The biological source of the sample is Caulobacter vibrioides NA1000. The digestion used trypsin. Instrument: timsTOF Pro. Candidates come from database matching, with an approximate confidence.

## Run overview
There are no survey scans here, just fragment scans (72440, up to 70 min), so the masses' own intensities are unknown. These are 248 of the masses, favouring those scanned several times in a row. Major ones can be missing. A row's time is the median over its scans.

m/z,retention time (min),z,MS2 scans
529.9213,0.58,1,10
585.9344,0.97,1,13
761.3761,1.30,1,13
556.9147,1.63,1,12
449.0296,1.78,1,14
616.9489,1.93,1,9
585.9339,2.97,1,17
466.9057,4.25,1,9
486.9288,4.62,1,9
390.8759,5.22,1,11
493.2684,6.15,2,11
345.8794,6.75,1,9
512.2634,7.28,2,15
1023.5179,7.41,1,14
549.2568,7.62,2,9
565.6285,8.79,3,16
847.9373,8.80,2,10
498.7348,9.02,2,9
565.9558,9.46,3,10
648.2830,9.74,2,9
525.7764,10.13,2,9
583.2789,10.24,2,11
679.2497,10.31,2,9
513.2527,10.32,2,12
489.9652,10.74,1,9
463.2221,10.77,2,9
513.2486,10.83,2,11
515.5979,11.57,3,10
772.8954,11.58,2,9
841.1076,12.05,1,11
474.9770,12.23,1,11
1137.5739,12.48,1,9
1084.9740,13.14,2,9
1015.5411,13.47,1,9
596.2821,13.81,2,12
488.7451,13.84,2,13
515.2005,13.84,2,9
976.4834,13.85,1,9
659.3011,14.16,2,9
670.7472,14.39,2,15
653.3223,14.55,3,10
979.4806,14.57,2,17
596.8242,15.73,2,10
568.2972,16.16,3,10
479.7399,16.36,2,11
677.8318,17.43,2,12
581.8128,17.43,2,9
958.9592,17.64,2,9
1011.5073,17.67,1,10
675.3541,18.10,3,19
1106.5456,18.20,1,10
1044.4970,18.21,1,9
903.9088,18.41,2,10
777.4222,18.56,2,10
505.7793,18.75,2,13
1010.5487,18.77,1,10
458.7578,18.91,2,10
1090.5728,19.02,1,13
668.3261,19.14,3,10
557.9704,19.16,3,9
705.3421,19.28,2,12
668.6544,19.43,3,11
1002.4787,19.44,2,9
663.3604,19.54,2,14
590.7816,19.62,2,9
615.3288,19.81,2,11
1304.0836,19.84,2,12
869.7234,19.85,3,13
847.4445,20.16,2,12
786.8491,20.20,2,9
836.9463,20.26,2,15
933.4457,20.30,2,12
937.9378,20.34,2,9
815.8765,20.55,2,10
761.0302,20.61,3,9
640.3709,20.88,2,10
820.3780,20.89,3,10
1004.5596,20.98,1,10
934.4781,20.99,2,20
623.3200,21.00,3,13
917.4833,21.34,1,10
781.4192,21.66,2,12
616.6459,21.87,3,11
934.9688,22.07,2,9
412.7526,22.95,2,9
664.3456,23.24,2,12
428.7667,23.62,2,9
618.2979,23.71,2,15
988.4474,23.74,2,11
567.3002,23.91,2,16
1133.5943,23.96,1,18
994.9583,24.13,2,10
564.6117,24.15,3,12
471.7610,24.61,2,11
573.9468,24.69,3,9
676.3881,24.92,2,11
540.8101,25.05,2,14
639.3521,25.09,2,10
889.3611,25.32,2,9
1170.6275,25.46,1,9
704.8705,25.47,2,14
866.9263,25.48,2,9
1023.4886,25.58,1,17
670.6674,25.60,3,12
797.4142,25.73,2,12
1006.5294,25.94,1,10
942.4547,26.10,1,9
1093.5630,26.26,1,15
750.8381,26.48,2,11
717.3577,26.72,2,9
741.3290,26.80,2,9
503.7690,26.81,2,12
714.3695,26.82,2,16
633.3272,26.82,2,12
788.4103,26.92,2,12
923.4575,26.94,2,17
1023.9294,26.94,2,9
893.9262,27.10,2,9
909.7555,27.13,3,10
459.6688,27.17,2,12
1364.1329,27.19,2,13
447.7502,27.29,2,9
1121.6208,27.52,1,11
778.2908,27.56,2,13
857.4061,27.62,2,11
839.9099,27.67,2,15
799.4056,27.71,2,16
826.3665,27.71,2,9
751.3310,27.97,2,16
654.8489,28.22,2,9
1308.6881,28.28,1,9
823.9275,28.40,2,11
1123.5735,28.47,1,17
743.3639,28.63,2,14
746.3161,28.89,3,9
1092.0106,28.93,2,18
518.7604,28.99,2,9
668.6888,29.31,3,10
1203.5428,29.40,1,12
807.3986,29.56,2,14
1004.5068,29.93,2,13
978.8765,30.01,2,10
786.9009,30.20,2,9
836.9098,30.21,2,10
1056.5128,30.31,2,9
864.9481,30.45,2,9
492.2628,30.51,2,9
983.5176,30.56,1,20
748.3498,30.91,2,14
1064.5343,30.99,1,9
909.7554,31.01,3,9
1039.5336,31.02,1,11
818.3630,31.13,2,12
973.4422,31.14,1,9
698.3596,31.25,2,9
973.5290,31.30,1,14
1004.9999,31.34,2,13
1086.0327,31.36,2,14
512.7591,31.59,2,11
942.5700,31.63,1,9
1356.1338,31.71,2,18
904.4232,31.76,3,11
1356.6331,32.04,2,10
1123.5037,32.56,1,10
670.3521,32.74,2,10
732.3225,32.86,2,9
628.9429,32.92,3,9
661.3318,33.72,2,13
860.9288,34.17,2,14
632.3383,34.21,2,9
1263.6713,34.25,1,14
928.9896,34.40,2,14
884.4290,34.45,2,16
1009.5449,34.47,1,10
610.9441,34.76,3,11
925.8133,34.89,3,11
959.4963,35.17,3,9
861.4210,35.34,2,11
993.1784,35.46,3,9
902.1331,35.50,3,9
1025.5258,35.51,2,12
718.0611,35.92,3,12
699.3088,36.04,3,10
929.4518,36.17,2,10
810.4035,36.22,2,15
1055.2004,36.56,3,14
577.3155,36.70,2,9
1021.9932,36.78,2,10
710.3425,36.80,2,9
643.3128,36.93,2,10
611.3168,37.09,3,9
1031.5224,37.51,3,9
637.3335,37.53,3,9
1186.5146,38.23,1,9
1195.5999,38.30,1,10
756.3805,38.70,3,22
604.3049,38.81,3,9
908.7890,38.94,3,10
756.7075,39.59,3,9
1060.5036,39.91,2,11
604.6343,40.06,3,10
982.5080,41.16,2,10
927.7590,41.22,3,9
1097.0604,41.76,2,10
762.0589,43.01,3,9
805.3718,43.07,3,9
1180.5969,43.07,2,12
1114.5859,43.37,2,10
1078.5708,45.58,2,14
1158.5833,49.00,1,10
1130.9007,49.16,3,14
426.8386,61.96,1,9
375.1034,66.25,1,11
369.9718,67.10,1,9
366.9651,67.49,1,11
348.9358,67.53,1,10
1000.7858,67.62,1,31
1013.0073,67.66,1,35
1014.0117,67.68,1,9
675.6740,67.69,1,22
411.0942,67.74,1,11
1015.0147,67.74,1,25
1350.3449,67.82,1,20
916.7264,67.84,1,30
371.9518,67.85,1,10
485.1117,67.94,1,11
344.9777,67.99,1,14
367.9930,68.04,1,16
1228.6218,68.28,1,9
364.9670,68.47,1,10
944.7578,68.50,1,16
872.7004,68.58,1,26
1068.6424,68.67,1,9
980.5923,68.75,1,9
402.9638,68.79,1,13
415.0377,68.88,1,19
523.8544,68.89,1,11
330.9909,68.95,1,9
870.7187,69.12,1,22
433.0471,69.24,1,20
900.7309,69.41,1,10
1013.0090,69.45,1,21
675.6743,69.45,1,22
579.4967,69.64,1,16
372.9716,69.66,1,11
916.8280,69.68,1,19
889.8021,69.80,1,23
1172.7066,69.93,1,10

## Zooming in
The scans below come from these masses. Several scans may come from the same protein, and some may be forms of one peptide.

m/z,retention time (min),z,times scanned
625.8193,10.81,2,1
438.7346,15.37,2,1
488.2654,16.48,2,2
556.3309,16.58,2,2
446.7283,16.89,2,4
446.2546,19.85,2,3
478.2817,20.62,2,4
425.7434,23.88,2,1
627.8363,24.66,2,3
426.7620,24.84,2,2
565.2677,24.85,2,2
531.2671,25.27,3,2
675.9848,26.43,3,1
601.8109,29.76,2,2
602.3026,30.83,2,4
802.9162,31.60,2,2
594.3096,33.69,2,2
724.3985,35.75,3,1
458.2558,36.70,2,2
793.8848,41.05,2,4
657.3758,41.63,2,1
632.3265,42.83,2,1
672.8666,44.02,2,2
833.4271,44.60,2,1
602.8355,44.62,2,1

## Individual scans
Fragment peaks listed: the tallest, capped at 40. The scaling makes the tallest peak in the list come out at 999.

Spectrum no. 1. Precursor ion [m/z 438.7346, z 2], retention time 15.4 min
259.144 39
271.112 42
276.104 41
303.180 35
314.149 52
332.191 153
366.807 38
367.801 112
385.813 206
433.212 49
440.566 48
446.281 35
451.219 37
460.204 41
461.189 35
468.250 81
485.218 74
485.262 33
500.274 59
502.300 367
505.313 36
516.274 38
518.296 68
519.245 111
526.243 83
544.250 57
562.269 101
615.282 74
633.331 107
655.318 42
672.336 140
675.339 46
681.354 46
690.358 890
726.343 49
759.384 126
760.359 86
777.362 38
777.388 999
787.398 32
Candidate sequences:
#1 VSGMGLGQK [high, 99%]
Peak annotations: 332.191 y3 | 502.300 y5 | 633.331 y6 | 690.358 y7 | 759.384 y8-H2O | 760.359 y8-NH3 | 777.388 y8

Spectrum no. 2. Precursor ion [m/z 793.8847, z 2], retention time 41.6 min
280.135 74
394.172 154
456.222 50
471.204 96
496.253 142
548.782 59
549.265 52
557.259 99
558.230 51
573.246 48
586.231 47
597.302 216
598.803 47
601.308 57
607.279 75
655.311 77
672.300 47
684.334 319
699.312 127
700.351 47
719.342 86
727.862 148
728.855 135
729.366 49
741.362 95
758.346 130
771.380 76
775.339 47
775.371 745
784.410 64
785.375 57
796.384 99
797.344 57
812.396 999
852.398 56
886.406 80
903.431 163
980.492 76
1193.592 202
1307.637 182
Candidate sequences:
#1 LLDPNMGAPANVNFGG [fairly high, 90%]
Peak annotations: 394.172 y4 | 471.204 PNMGA internal | 496.253 PANVN internal | 607.279 y6 | 684.334 b6 | 741.362 b7 | 758.346 y8-NH3 | 775.371 y8 | 785.375 p-NH3++ | 812.396 b8 | 886.406 y10-NH3 | 903.431 y10 | 980.492 b10 | 1193.592 b12 | 1307.637 b13

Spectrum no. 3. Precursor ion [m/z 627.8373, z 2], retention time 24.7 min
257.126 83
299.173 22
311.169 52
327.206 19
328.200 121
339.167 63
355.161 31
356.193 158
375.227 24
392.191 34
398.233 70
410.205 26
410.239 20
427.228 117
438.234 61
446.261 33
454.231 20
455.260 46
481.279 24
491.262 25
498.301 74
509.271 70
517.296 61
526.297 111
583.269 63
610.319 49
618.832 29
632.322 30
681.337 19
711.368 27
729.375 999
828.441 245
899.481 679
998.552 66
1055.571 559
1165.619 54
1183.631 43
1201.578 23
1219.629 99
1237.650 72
Candidate sequences:
#1 AQGVAVPDAAIDK [high, 99%]
Peak annotations: 257.126 b3 | 339.167 b4-NH3 | 355.161 PDAA internal | 356.193 b4 | 375.227 y3 | 410.205 b5-NH3 | 427.228 b5 | 446.261 y4 | 491.262 y10-NH3++ | 498.301 a6 | 509.271 b6-NH3 | 517.296 y5 | 526.297 b6 | 583.269 PDAAID internal | 618.832 p-H2O++ | 632.322 y6 | 711.368 y7-H2O | 729.375 y7 | 828.441 y8 | 899.481 y9 | 998.552 y10 | 1055.571 y11 | 1165.619 y12-H2O | 1183.631 y12

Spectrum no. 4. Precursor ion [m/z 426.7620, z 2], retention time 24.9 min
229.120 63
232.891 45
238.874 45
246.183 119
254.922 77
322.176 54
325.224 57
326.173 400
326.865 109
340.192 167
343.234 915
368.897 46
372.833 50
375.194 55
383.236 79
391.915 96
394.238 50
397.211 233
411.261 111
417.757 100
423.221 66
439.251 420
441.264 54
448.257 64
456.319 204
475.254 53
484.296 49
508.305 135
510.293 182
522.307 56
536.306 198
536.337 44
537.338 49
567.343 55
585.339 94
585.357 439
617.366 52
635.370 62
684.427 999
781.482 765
Candidate sequences:
#1 APVEIPVK [high, 99%]
Peak annotations: 229.120 VE internal | 246.183 y2 | 325.224 y3-H2O | 326.173 PVE internal | 343.234 y3 | 397.211 b4 | 417.757 p-H2O++ | 456.319 y4 | 510.293 b5 | 536.306 PVEIP internal | 567.343 y5-H2O | 585.357 y5 | 684.427 y6 | 781.482 y7

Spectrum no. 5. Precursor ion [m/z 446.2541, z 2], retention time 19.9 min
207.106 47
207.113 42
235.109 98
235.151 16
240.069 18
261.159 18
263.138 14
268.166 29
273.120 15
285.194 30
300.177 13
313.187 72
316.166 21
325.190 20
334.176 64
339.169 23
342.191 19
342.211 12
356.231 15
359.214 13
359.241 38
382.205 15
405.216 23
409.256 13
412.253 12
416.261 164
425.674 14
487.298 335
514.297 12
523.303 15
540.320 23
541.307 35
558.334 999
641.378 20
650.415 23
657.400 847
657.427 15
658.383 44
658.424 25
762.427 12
Candidate sequences:
#1 AYVAAGLAR [high, 99%]
Peak annotations: 207.113 a2 | 235.109 b2 | 263.138 YV internal | 313.187 AAGL internal | 316.166 b3-H2O | 334.176 b3 | 342.211 y3-NH3 | 359.241 y3 | 405.216 b4 | 416.261 y4 | 487.298 y5 | 541.307 y6-NH3 | 558.334 y6 | 657.400 y7

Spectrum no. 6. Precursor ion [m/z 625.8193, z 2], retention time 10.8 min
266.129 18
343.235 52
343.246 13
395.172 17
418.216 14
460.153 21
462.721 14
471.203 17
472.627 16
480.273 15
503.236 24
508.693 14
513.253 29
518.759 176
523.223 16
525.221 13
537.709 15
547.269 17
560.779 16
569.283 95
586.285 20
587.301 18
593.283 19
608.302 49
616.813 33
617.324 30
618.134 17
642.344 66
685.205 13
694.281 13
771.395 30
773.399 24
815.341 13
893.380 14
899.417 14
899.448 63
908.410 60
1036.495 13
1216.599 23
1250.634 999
Candidate sequences:
#1 LTHQESPDPVK [high, 99%]
Peak annotations: 343.235 y3 | 503.236 b9++ | 518.759 y9++ | 569.283 y10++ | 616.813 p-H2O++ | 642.344 y6 | 771.395 y7 | 899.448 y8 | 908.410 b8 | 1036.495 y9 | 1250.634 p

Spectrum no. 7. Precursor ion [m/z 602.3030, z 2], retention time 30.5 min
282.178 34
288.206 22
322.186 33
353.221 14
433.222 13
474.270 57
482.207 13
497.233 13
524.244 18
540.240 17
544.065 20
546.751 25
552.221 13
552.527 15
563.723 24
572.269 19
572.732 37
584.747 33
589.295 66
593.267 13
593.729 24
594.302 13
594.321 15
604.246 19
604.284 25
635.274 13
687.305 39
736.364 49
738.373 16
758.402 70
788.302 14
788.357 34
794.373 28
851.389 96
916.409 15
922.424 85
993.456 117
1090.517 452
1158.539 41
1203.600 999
Candidate sequences:
#1 LPAADFN[+0.9840]GELR [high, 99%]
Peak annotations: 282.178 b3 | 288.206 y2 | 353.221 b4 | 474.270 y4 | 497.233 y9++ | 572.269 y5-NH3 | 589.295 y5 | 736.364 y6 | 851.389 y7 | 916.409 b9 | 922.424 y8 | 993.456 y9 | 1090.517 y10 | 1203.600 p

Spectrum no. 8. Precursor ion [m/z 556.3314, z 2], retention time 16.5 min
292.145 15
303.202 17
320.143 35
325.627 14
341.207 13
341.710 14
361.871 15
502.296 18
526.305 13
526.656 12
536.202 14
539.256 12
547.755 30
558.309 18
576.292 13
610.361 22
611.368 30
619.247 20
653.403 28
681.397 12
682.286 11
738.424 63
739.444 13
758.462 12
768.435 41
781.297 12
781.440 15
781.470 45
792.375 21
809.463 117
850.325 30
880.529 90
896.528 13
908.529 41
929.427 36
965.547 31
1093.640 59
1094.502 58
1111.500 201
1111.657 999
Candidate sequences:
#1 RTPAALAGAVGK [fairly high, 90%]
Peak annotations: 303.202 y3 | 341.207 b7++ | 502.296 y6 | 610.361 b6 | 653.403 a7 | 681.397 b7 | 738.424 b8 | 781.470 a9 | 809.463 b9 | 880.529 a10 | 908.529 b10 | 965.547 b11 | 1111.657 p

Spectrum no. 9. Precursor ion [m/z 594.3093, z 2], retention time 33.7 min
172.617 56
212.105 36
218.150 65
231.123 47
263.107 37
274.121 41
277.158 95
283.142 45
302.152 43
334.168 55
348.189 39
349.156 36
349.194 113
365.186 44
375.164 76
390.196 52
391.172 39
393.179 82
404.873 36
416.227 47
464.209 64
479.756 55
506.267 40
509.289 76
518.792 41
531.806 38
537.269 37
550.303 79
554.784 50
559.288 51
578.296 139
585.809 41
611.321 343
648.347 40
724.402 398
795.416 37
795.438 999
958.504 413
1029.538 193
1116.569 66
Candidate sequences:
#1 ASAYALYVMAK [high, 99%]
Peak annotations: 212.105 b3-H2O | 218.150 y2 | 302.152 VMA internal | 348.189 YAL internal | 349.194 y3 | 375.164 b4-H2O | 393.179 b4 | 464.209 b5 | 479.756 y8++ | 559.288 b6-H2O | 611.321 y5 | 724.402 y6 | 795.438 y7 | 958.504 y8 | 1029.538 y9 | 1116.569 y10

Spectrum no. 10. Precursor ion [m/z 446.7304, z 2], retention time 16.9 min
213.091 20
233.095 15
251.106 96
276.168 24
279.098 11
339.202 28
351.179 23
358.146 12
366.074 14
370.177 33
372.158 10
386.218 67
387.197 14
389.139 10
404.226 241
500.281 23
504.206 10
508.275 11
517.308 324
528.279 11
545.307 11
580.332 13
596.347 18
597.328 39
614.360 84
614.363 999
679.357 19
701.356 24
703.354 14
Candidate sequences:
#1 DYPIQTR [high, 99%]
Peak annotations: 251.106 a2 | 276.168 y2 | 279.098 b2 | 339.202 PIQ internal | 386.218 y3-H2O | 387.197 y3-NH3 | 404.226 y3 | 500.281 y4-NH3 | 517.308 y4 | 596.347 y5-H2O | 614.363 y5

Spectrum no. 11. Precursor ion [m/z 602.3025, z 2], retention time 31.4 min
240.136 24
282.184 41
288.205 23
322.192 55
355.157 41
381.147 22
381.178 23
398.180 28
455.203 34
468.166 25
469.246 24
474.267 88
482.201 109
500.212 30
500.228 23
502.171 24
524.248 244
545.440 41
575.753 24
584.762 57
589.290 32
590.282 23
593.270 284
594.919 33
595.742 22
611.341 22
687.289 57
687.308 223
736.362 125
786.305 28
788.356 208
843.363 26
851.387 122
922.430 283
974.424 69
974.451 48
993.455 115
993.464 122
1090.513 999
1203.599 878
The same precursor as scan 7. The peaks in common include that scan's y2, y4, y5, y6, y7, y8, y9 and y10.
Candidate sequences:
#1 LPAADFN[+0.9840]GELR [high, 99%]
Peak annotations: 240.136 PAA internal | 282.184 b3 | 288.205 y2 | 474.267 y4 | 589.290 y5 | 736.362 y6 | 851.387 y7 | 922.430 y8 | 993.464 y9 | 1090.513 y10 | 1203.599 p

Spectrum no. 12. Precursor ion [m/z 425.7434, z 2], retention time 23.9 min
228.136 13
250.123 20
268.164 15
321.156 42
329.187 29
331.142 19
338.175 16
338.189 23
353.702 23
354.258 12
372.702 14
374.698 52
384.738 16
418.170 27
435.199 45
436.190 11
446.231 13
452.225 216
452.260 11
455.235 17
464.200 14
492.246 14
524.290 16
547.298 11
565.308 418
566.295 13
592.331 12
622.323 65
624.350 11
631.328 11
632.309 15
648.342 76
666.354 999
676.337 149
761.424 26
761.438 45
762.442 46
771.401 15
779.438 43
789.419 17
Candidate sequences:
#1 ALTLNYR [high, 99%]
Peak annotations: 228.136 LN internal | 268.164 b3-H2O | 321.156 y2-NH3 | 435.199 y3-NH3 | 452.225 y3 | 492.246 TLNY internal | 547.298 y4-H2O | 565.308 y4 | 648.342 y5-H2O | 666.354 y5 | 761.424 y6-H2O | 779.438 y6

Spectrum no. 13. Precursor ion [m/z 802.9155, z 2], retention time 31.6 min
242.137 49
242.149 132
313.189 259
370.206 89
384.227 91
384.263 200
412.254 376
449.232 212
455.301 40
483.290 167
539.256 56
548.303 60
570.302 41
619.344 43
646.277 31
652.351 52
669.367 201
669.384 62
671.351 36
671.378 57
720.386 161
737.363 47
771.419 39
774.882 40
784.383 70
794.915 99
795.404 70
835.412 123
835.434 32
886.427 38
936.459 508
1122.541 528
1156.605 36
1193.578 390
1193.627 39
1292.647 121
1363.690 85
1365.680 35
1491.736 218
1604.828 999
Candidate sequences:
#1 IQAVAWTDTAVGSASK [high, 99%]
Peak annotations: 242.149 b2 | 313.189 b3 | 370.206 QAVA internal | 412.254 b4 | 449.232 y5 | 483.290 b5 | 548.303 y6 | 619.344 y7 | 652.351 b6-NH3 | 669.367 b6 | 720.386 y8 | 737.363 y15-H2O++ | 835.412 y9 | 936.459 y10 | 1122.541 y11 | 1156.605 b11 | 1193.578 y12 | 1292.647 y13 | 1363.690 y14 | 1491.736 y15 | 1604.828 p

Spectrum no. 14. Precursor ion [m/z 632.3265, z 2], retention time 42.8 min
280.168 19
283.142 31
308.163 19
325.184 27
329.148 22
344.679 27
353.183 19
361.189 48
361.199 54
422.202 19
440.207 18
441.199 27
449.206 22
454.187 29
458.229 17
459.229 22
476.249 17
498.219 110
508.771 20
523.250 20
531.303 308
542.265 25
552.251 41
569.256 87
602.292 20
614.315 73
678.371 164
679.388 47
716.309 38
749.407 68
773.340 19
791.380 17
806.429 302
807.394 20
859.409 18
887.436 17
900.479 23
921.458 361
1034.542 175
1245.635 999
Candidate sequences:
#1 QTLDGAFGLWR [high, 99%]
Peak annotations: 325.184 b3-H2O | 361.199 y2 | 441.199 b4-NH3 | 458.229 b4 | 498.219 b5-NH3 | 508.771 y9-H2O++ | 531.303 y4 | 569.256 b6-NH3 | 678.371 y5 | 749.407 y6 | 773.340 b8-NH3 | 806.429 y7 | 921.458 y8 | 1034.542 y9

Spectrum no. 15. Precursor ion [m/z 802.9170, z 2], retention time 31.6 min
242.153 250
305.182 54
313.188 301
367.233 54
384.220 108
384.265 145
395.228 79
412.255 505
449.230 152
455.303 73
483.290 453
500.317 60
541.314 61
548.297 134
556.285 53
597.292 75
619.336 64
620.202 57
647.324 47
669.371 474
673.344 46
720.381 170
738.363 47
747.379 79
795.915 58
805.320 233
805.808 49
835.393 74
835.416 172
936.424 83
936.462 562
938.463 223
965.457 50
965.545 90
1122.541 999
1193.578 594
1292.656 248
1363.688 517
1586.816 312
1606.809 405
The same precursor as scan 13 and at about the same time. Recurring here: that scan's y7, y8, y9, y10, y11, y12, y13 and y14.
Candidate sequences:
#1 IQAVAWTDTAVGSASK [high, 99%]
Peak annotations: 242.153 b2 | 305.182 y3 | 313.188 b3 | 395.228 b4-NH3 | 412.255 b4 | 449.230 y5 | 483.290 b5 | 548.297 y6 | 597.292 y12++ | 619.336 y7 | 669.371 b6 | 673.344 y14-H2O++ | 720.381 y8 | 835.416 y9 | 936.462 y10 | 1122.541 y11 | 1193.578 y12 | 1292.656 y13 | 1363.688 y14

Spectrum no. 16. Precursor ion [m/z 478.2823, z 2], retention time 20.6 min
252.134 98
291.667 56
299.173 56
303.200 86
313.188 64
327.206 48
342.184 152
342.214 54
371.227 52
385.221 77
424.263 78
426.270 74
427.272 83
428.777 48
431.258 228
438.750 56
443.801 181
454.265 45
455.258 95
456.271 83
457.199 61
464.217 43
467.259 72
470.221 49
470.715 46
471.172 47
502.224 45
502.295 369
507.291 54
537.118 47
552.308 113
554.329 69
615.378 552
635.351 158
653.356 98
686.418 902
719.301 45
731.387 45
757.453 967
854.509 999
Compared with scan 8, this peptide measures about 156.10 Da lighter. The peaks in common include scan 8's y3 and y6. Moved by the same mass: that scan's b6 to 454.265 (b5 here), b9 to 653.356 (b8 here).
Candidate sequences:
#1 TPAALAGAVGK [high, 99%]
Peak annotations: 252.134 b3-H2O | 303.200 y3 | 313.188 ALAG internal | 426.270 a5 | 431.258 y5 | 454.265 b5 | 502.295 y6 | 507.291 b6-H2O | 615.378 y7 | 635.351 b8-H2O | 653.356 b8 | 686.418 y8 | 757.453 y9 | 854.509 y10

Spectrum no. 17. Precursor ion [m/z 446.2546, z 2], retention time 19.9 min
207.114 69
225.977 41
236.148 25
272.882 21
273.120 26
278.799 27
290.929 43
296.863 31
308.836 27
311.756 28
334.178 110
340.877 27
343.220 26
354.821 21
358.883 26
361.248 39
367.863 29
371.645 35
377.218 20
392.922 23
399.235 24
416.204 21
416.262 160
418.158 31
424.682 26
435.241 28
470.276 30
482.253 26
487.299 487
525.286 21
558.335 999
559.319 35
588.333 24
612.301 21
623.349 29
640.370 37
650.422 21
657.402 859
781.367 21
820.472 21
Same precursor as scan 5 and at about the same time. Shared peaks include that scan's b3, y4, y5, y6 and y7.
Candidate sequences:
#1 AYVAAGLAR [high, 99%]
Peak annotations: 207.114 a2 | 334.178 b3 | 399.235 y4-NH3 | 416.262 y4 | 470.276 y5-NH3 | 487.299 y5 | 558.335 y6 | 640.370 y7-NH3 | 657.402 y7 | 820.472 y8

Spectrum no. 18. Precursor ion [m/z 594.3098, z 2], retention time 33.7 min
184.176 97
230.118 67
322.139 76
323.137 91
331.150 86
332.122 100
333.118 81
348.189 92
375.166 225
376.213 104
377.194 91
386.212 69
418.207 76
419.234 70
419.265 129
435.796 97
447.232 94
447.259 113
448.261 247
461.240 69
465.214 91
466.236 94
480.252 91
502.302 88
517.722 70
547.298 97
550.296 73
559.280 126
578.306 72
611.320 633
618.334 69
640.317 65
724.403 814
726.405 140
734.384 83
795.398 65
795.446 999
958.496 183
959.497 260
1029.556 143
Same precursor as scan 9 and at about the same time. Shared peaks include scan 9's y5, y6, y7, y8 and y9.
Candidate sequences:
#1 ASAYALYVMAK [high, 99%]
Peak annotations: 230.118 b3 | 322.139 SAY internal | 375.166 b4-H2O | 419.234 AYAL internal | 447.259 ALYV internal | 448.261 y4 | 559.280 b6-H2O | 611.320 y5 | 724.403 y6 | 795.446 y7 | 958.496 y8 | 1029.556 y9

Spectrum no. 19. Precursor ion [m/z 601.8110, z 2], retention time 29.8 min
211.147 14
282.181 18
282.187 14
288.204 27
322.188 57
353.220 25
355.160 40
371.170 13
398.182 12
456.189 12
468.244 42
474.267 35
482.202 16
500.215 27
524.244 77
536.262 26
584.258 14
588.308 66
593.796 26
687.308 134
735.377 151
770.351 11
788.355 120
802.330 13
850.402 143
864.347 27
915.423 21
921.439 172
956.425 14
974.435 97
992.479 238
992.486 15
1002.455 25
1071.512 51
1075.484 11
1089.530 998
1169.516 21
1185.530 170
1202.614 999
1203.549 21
Relative to scan 11, the neutral mass is about 0.98 Da lighter. Shared peaks include that scan's b3, y2 and y4. Shifted by that mass: that scan's y5 to 588.308, y6 to 735.377, y7 to 850.402, y8 to 921.439, y9 to 992.479.
Candidate sequences:
#1 LPAADFNGELR [high, 99%]
Peak annotations: 211.147 b2 | 282.181 b3 | 288.204 y2 | 353.220 b4 | 355.160 PAAD internal | 468.244 b5 | 474.267 y4 | 536.262 y10-H2O++ | 588.308 y5 | 735.377 y6 | 850.402 y7 | 915.423 b9 | 921.439 y8 | 992.479 y9 | 1071.512 y10-H2O | 1089.530 y10 | 1202.614 p
Likely co-fragmented peptide: QTWTYSDFR (2+, m/z 602.27): 322.188 y2 | 524.244 y4 | 687.308 y5 | 788.355 y6 | 974.435 y7 | 1075.484 y8

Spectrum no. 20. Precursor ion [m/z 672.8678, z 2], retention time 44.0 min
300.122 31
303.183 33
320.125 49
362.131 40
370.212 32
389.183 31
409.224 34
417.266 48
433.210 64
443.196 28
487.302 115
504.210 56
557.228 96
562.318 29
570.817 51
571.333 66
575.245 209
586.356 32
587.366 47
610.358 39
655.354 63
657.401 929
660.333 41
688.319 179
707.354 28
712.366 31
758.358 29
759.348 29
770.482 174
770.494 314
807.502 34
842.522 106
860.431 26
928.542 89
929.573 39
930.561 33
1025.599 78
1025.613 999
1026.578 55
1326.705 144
Candidate sequences:
#1 GFDPSAIAVALQR [high, 99%]
Peak annotations: 300.122 DPS internal | 303.183 y2 | 320.125 b3 | 487.302 y4 | 504.210 b5 | 557.228 b6-H2O | 562.318 y11-NH3++ | 570.817 y11++ | 575.245 b6 | 586.356 y5 | 657.401 y6 | 660.333 a7 | 688.319 b7 | 770.494 y7 | 928.542 y9 | 1025.613 y10

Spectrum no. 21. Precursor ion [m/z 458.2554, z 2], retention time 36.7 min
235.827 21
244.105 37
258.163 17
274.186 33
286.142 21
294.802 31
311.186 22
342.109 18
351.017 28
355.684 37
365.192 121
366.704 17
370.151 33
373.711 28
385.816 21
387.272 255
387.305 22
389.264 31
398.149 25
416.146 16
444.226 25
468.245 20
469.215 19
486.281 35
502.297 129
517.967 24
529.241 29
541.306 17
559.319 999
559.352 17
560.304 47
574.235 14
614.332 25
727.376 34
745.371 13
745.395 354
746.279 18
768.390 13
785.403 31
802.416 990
Candidate sequences:
#1 LGWGDIVR [high, 99%]
Peak annotations: 274.186 y2 | 286.142 GDI internal | 387.272 y3 | 502.297 y4 | 529.241 b5 | 541.306 y5-H2O | 559.319 y5 | 727.376 y6-H2O | 745.395 y6 | 785.403 y7-NH3 | 802.416 y7

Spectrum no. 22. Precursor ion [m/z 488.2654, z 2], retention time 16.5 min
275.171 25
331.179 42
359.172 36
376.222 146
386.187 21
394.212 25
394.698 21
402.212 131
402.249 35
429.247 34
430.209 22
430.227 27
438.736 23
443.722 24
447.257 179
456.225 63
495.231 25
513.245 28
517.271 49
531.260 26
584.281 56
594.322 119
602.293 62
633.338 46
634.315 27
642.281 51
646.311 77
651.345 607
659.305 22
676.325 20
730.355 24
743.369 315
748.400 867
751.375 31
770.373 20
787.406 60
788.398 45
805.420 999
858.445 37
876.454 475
Candidate sequences:
#1 VAGPGFATQK [high, 99%]
Peak annotations: 275.171 y2 | 359.172 GPGF internal | 376.222 y3 | 394.212 y8-H2O++ | 394.698 y8-NH3++ | 429.247 y4-H2O | 430.227 y4-NH3 | 438.736 y9++ | 447.257 y4 | 594.322 y5 | 602.293 PGFATQ internal | 633.338 y6-H2O | 634.315 y6-NH3 | 651.345 y6 | 748.400 y7 | 787.406 y8-H2O | 788.398 y8-NH3 | 805.420 y8 | 858.445 y9-H2O | 876.454 y9

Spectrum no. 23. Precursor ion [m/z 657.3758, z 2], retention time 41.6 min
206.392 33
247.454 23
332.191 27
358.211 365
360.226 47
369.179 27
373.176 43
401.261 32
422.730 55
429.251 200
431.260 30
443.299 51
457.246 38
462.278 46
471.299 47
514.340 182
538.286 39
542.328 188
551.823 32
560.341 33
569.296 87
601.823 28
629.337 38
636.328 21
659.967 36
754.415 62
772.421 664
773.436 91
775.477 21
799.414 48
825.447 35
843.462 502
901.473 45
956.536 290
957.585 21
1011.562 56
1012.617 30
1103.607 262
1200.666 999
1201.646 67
Candidate sequences:
#1 IPFLAPDVTGVGK [high, 99%]
Peak annotations: 358.211 b3 | 360.226 y4 | 429.251 PFLA internal | 443.299 a4 | 471.299 b4 | 514.340 a5 | 542.328 b5 | 560.341 y6 | 569.296 PDVTGV internal | 754.415 b7 | 772.421 y8 | 825.447 y9-H2O | 843.462 y9 | 956.536 y10 | 1011.562 b10 | 1103.607 y11 | 1200.666 y12

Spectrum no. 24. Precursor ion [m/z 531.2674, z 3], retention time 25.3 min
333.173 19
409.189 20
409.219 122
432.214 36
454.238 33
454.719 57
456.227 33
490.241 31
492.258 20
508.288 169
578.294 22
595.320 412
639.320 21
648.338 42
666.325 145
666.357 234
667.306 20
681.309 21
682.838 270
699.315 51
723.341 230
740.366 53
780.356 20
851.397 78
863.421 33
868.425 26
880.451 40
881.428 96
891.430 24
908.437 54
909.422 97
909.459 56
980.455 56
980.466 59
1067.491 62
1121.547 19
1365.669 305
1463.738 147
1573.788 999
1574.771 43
Candidate sequences:
#1 QVSRPDGWASVAYR [high, 99%]
Peak annotations: 333.173 b6-H2O++ | 409.219 y3 | 454.238 b4-NH3 | 454.719 b8-H2O++ | 490.241 b9-H2O++ | 508.288 y4 | 578.294 y5-NH3 | 595.320 y5 | 639.320 y11++ | 666.325 b6-NH3 | 666.357 y6 | 682.838 y12++ | 723.341 b7-NH3 | 740.366 b7 | 908.437 b8-H2O | 909.422 b8-NH3 | 909.459 y8 | 980.455 b9-NH3 | 1067.491 b10-NH3 | 1121.547 y10 | 1463.738 y13

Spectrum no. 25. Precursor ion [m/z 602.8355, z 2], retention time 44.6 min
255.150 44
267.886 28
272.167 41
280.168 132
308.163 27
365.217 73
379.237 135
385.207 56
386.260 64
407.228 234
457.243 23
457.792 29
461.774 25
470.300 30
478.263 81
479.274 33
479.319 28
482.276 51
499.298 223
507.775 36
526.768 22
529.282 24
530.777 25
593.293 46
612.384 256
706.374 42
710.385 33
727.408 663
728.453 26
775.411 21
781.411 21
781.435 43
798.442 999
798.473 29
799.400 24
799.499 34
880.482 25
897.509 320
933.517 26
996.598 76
Candidate sequences:
#1 [-17.0265]-QPVVADLNLPR [high, 99%]
Peak annotations: 255.150 y2-NH3 | 272.167 y2 | 280.168 a3 | 308.163 b3 | 385.207 VVAD internal | 407.228 b4 | 478.263 b5 | 482.276 y4-NH3 | 499.298 y4 | 593.293 b6 | 612.384 y5 | 706.374 b7 | 710.385 y6-NH3 | 727.408 y6 | 781.411 y7-NH3 | 798.442 y7 | 880.482 y8-NH3 | 897.509 y8 | 933.517 b9 | 996.598 y9

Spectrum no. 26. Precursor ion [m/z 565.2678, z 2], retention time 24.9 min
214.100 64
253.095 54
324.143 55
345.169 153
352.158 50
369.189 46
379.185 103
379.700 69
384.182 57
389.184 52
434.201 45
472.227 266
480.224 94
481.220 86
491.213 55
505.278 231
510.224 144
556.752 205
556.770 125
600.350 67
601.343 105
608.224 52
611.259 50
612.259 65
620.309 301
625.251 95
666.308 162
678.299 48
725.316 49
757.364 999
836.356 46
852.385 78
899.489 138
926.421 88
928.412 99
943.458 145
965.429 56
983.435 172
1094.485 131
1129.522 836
Candidate sequences:
#1 WWHDVQMK [high, 99%]
Peak annotations: 253.095 HD internal | 345.169 a2 | 379.185 y6++ | 389.184 y3-NH3 | 472.227 y7++ | 480.224 HDVQ internal | 505.278 y4 | 510.224 b3 | 556.752 p-NH3++ | 620.309 y5 | 625.251 b4 | 757.364 y6 | 852.385 b6 | 926.421 y7-NH3 | 943.458 y7 | 983.435 b7 | 1129.522 p

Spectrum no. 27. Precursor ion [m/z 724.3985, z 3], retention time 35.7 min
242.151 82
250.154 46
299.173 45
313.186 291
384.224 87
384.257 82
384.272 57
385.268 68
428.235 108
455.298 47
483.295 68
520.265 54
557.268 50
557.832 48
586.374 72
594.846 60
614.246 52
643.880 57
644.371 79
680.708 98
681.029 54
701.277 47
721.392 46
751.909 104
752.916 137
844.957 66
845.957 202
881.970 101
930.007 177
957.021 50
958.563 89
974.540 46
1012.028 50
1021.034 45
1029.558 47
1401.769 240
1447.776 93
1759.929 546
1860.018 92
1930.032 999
Against scan 15, this peptide measures about 566.35 Da heavier. Recurring here: scan 15's b2, b3 and b5. Shifted by that mass: scan 15's y9 to 1401.769 (y14 here), y12 to 1759.929 (y17 here), y14 to 1930.032 (y19 here).
Candidate sequences:
#1 IQAVAWTDTAVGSASKPLTVR [high, 99%]
Peak annotations: 242.151 b2 | 299.173 QAV internal | 313.186 b3 | 384.224 ASKP internal | 455.298 a5 | 483.295 b5 | 557.832 y11++ | 643.880 y13++ | 751.909 y15++ | 844.957 y16++ | 930.007 y18++ | 957.021 y19-NH3++ | 958.563 y9 | 1021.034 y20-NH3++ | 1029.558 y20++ | 1401.769 y14 | 1759.929 y17 | 1930.032 y19

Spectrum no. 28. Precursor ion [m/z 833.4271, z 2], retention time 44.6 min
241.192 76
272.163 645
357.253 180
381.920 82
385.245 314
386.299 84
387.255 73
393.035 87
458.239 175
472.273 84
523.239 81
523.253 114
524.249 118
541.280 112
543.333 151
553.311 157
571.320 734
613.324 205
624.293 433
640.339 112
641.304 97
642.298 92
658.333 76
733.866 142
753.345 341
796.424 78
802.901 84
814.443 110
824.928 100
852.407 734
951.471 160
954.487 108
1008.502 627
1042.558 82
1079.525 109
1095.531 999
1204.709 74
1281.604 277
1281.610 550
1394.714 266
Candidate sequences:
#1 TVALWSGVVETGFDGK [high, 99%]
Peak annotations: 272.163 b3 | 357.253 a4 | 385.245 b4 | 458.239 ALWS internal | 523.253 y5 | 553.311 b5-H2O | 571.320 b5 | 624.293 y6 | 640.339 b6-H2O | 641.304 y12++ | 753.345 y7 | 796.424 b8-H2O | 814.443 b8 | 824.928 p-NH3++ | 852.407 y8 | 951.471 y9 | 1008.502 y10 | 1042.558 b10 | 1095.531 y11 | 1281.610 y12 | 1394.714 y13

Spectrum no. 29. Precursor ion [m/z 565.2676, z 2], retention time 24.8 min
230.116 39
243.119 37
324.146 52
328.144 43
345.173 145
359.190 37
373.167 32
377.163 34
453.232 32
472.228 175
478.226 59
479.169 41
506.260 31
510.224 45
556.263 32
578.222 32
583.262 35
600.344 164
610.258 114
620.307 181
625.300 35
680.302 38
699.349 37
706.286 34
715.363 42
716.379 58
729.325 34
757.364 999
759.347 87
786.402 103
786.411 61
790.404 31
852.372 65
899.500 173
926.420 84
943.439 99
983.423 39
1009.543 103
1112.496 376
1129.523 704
Same precursor as scan 26 and at about the same time. Recurring here: scan 26's b3, b6, b7, y5, y6, y7 and y7++.
Candidate sequences:
#1 WWHDVQMK [high, 98%]
Peak annotations: 324.146 WH internal | 345.173 a2 | 373.167 b2 | 472.228 y7++ | 510.224 b3 | 556.263 p-H2O++ | 620.307 y5 | 757.364 y6 | 852.372 b6 | 926.420 y7-NH3 | 943.439 y7 | 983.423 b7 | 1129.523 p

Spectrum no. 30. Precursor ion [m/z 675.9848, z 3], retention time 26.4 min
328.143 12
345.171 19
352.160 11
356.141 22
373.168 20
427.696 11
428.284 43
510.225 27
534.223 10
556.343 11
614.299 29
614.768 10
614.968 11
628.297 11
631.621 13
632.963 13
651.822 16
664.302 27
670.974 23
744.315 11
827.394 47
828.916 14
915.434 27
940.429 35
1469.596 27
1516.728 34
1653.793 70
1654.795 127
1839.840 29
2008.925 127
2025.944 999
Relative to scan 26, this peptide measures about 896.41 Da heavier. Recurring here: that scan's b3. Shifted by that mass, divided by the ion's charge: scan 26's y5 to 1516.728 (y13 here), y6 to 1653.793 (y14 here), y6++ to 827.394 (y14++ here), y7 to 1839.840 (y15 here).
Candidate sequences:
#1 WWHDVQMKDEDQPIAK [high, 99%]
Peak annotations: 345.171 a2 | 352.160 HDV internal | 373.168 b2 | 428.284 y4 | 510.225 b3 | 556.343 y5 | 651.822 y11++ | 827.394 y14++ | 915.434 y8 | 940.429 b15++ | 1516.728 y13 | 1653.793 y14 | 1654.795 y14 iso1 | 1839.840 y15 | 2025.944 p

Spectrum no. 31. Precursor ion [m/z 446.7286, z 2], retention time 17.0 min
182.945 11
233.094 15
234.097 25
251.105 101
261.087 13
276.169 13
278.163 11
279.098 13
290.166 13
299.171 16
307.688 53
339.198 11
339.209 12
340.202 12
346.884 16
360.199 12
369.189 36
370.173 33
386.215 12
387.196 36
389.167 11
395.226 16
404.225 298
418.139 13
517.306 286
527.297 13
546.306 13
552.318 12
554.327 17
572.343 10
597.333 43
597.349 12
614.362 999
Same precursor as scan 10 and at about the same time. The peaks in common include scan 10's b2, y2, y3, y4 and y5.
Candidate sequences:
#1 DYPIQTR [high, 99%]
Peak annotations: 251.105 a2 | 261.087 b2-H2O | 276.169 y2 | 279.098 b2 | 299.171 y5-NH3++ | 307.688 y5++ | 386.215 y3-H2O | 387.196 y3-NH3 | 404.225 y3 | 517.306 y4 | 597.333 y5-NH3 | 614.362 y5

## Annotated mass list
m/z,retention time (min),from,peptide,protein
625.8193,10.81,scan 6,LTHQESPDPVK,Alpha2 macroglobulin domain-containing extracellular protein (A0A0H3CDR9)
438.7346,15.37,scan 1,VSGMGLGQK,Alpha2 macroglobulin domain-containing extracellular protein (A0A0H3CDR9)
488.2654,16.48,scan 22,VAGPGFATQK,Alpha2 macroglobulin domain-containing extracellular protein (A0A0H3CDR9)
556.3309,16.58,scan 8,RTPAALAGAVGK,Alpha2 macroglobulin domain-containing extracellular protein (A0A0H3CDR9)
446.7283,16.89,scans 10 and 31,DYPIQTR,Alpha2 macroglobulin domain-containing extracellular protein (A0A0H3CDR9)
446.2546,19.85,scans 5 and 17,AYVAAGLAR,Alpha2 macroglobulin domain-containing extracellular protein (A0A0H3CDR9)
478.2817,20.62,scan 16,TPAALAGAVGK,Alpha2 macroglobulin domain-containing extracellular protein (A0A0H3CDR9)
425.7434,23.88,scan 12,ALTLNYR,Alpha2 macroglobulin domain-containing extracellular protein (A0A0H3CDR9)
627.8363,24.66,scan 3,AQGVAVPDAAIDK,Alpha2 macroglobulin domain-containing extracellular protein (A0A0H3CDR9)
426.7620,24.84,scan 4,APVEIPVK,Alpha2 macroglobulin domain-containing extracellular protein (A0A0H3CDR9)
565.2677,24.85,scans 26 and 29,WWHDVQMK,Alpha2 macroglobulin domain-containing extracellular protein (A0A0H3CDR9)
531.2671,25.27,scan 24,QVSRPDGWASVAYR,Alpha2 macroglobulin domain-containing extracellular protein (A0A0H3CDR9)
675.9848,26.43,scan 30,WWHDVQMKDEDQPIAK,Alpha2 macroglobulin domain-containing extracellular protein (A0A0H3CDR9)
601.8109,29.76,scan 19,LPAADFNGELR,Alpha2 macroglobulin domain-containing extracellular protein (A0A0H3CDR9)
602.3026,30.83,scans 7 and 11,LPAADFN[+0.9840]GELR,Alpha2 macroglobulin domain-containing extracellular protein (A0A0H3CDR9)
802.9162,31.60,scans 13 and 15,IQAVAWTDTAVGSASK,Alpha2 macroglobulin domain-containing extracellular protein (A0A0H3CDR9)
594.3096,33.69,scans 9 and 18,ASAYALYVMAK,Alpha2 macroglobulin domain-containing extracellular protein (A0A0H3CDR9)
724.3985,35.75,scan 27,IQAVAWTDTAVGSASKPLTVR,Alpha2 macroglobulin domain-containing extracellular protein (A0A0H3CDR9)
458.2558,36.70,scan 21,LGWGDIVR,Alpha2 macroglobulin domain-containing extracellular protein (A0A0H3CDR9)
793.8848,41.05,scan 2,LLDPNMGAPANVNFGG,Alpha2 macroglobulin domain-containing extracellular protein (A0A0H3CDR9)
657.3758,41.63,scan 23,IPFLAPDVTGVGK,Alpha2 macroglobulin domain-containing extracellular protein (A0A0H3CDR9)
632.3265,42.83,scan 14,QTLDGAFGLWR,Alpha2 macroglobulin domain-containing extracellular protein (A0A0H3CDR9)
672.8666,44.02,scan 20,GFDPSAIAVALQR,Alpha2 macroglobulin domain-containing extracellular protein (A0A0H3CDR9)
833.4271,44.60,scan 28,TVALWSGVVETGFDGK,Alpha2 macroglobulin domain-containing extracellular protein (A0A0H3CDR9)
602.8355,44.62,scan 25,[-17.0265]-QPVVADLNLPR,Alpha2 macroglobulin domain-containing extracellular protein (A0A0H3CDR9)

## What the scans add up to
- Scans 1, 2, 3, 4, 5, 6, 7, 8, 9, 10, 11, 12, 13, 14, 15, 16, 17, 18, 19, 20, 21, 22, 23, 24, 25, 26, 27, 28, 29, 30 and 31: 24 peptides of Alpha2 macroglobulin domain-containing extracellular protein (CCNA_03686, A0A0H3CDR9). These scans cover residues 919-935, 950-960, 967-973, 979-994, 1009-1024, 1029-1071, 1125-1137, 1142-1166, 1204-1216, 1246-1257, 1262-1272, 1295-1307, 1314-1327, 1352-1362 and 1373-1397 of its 1686 residues.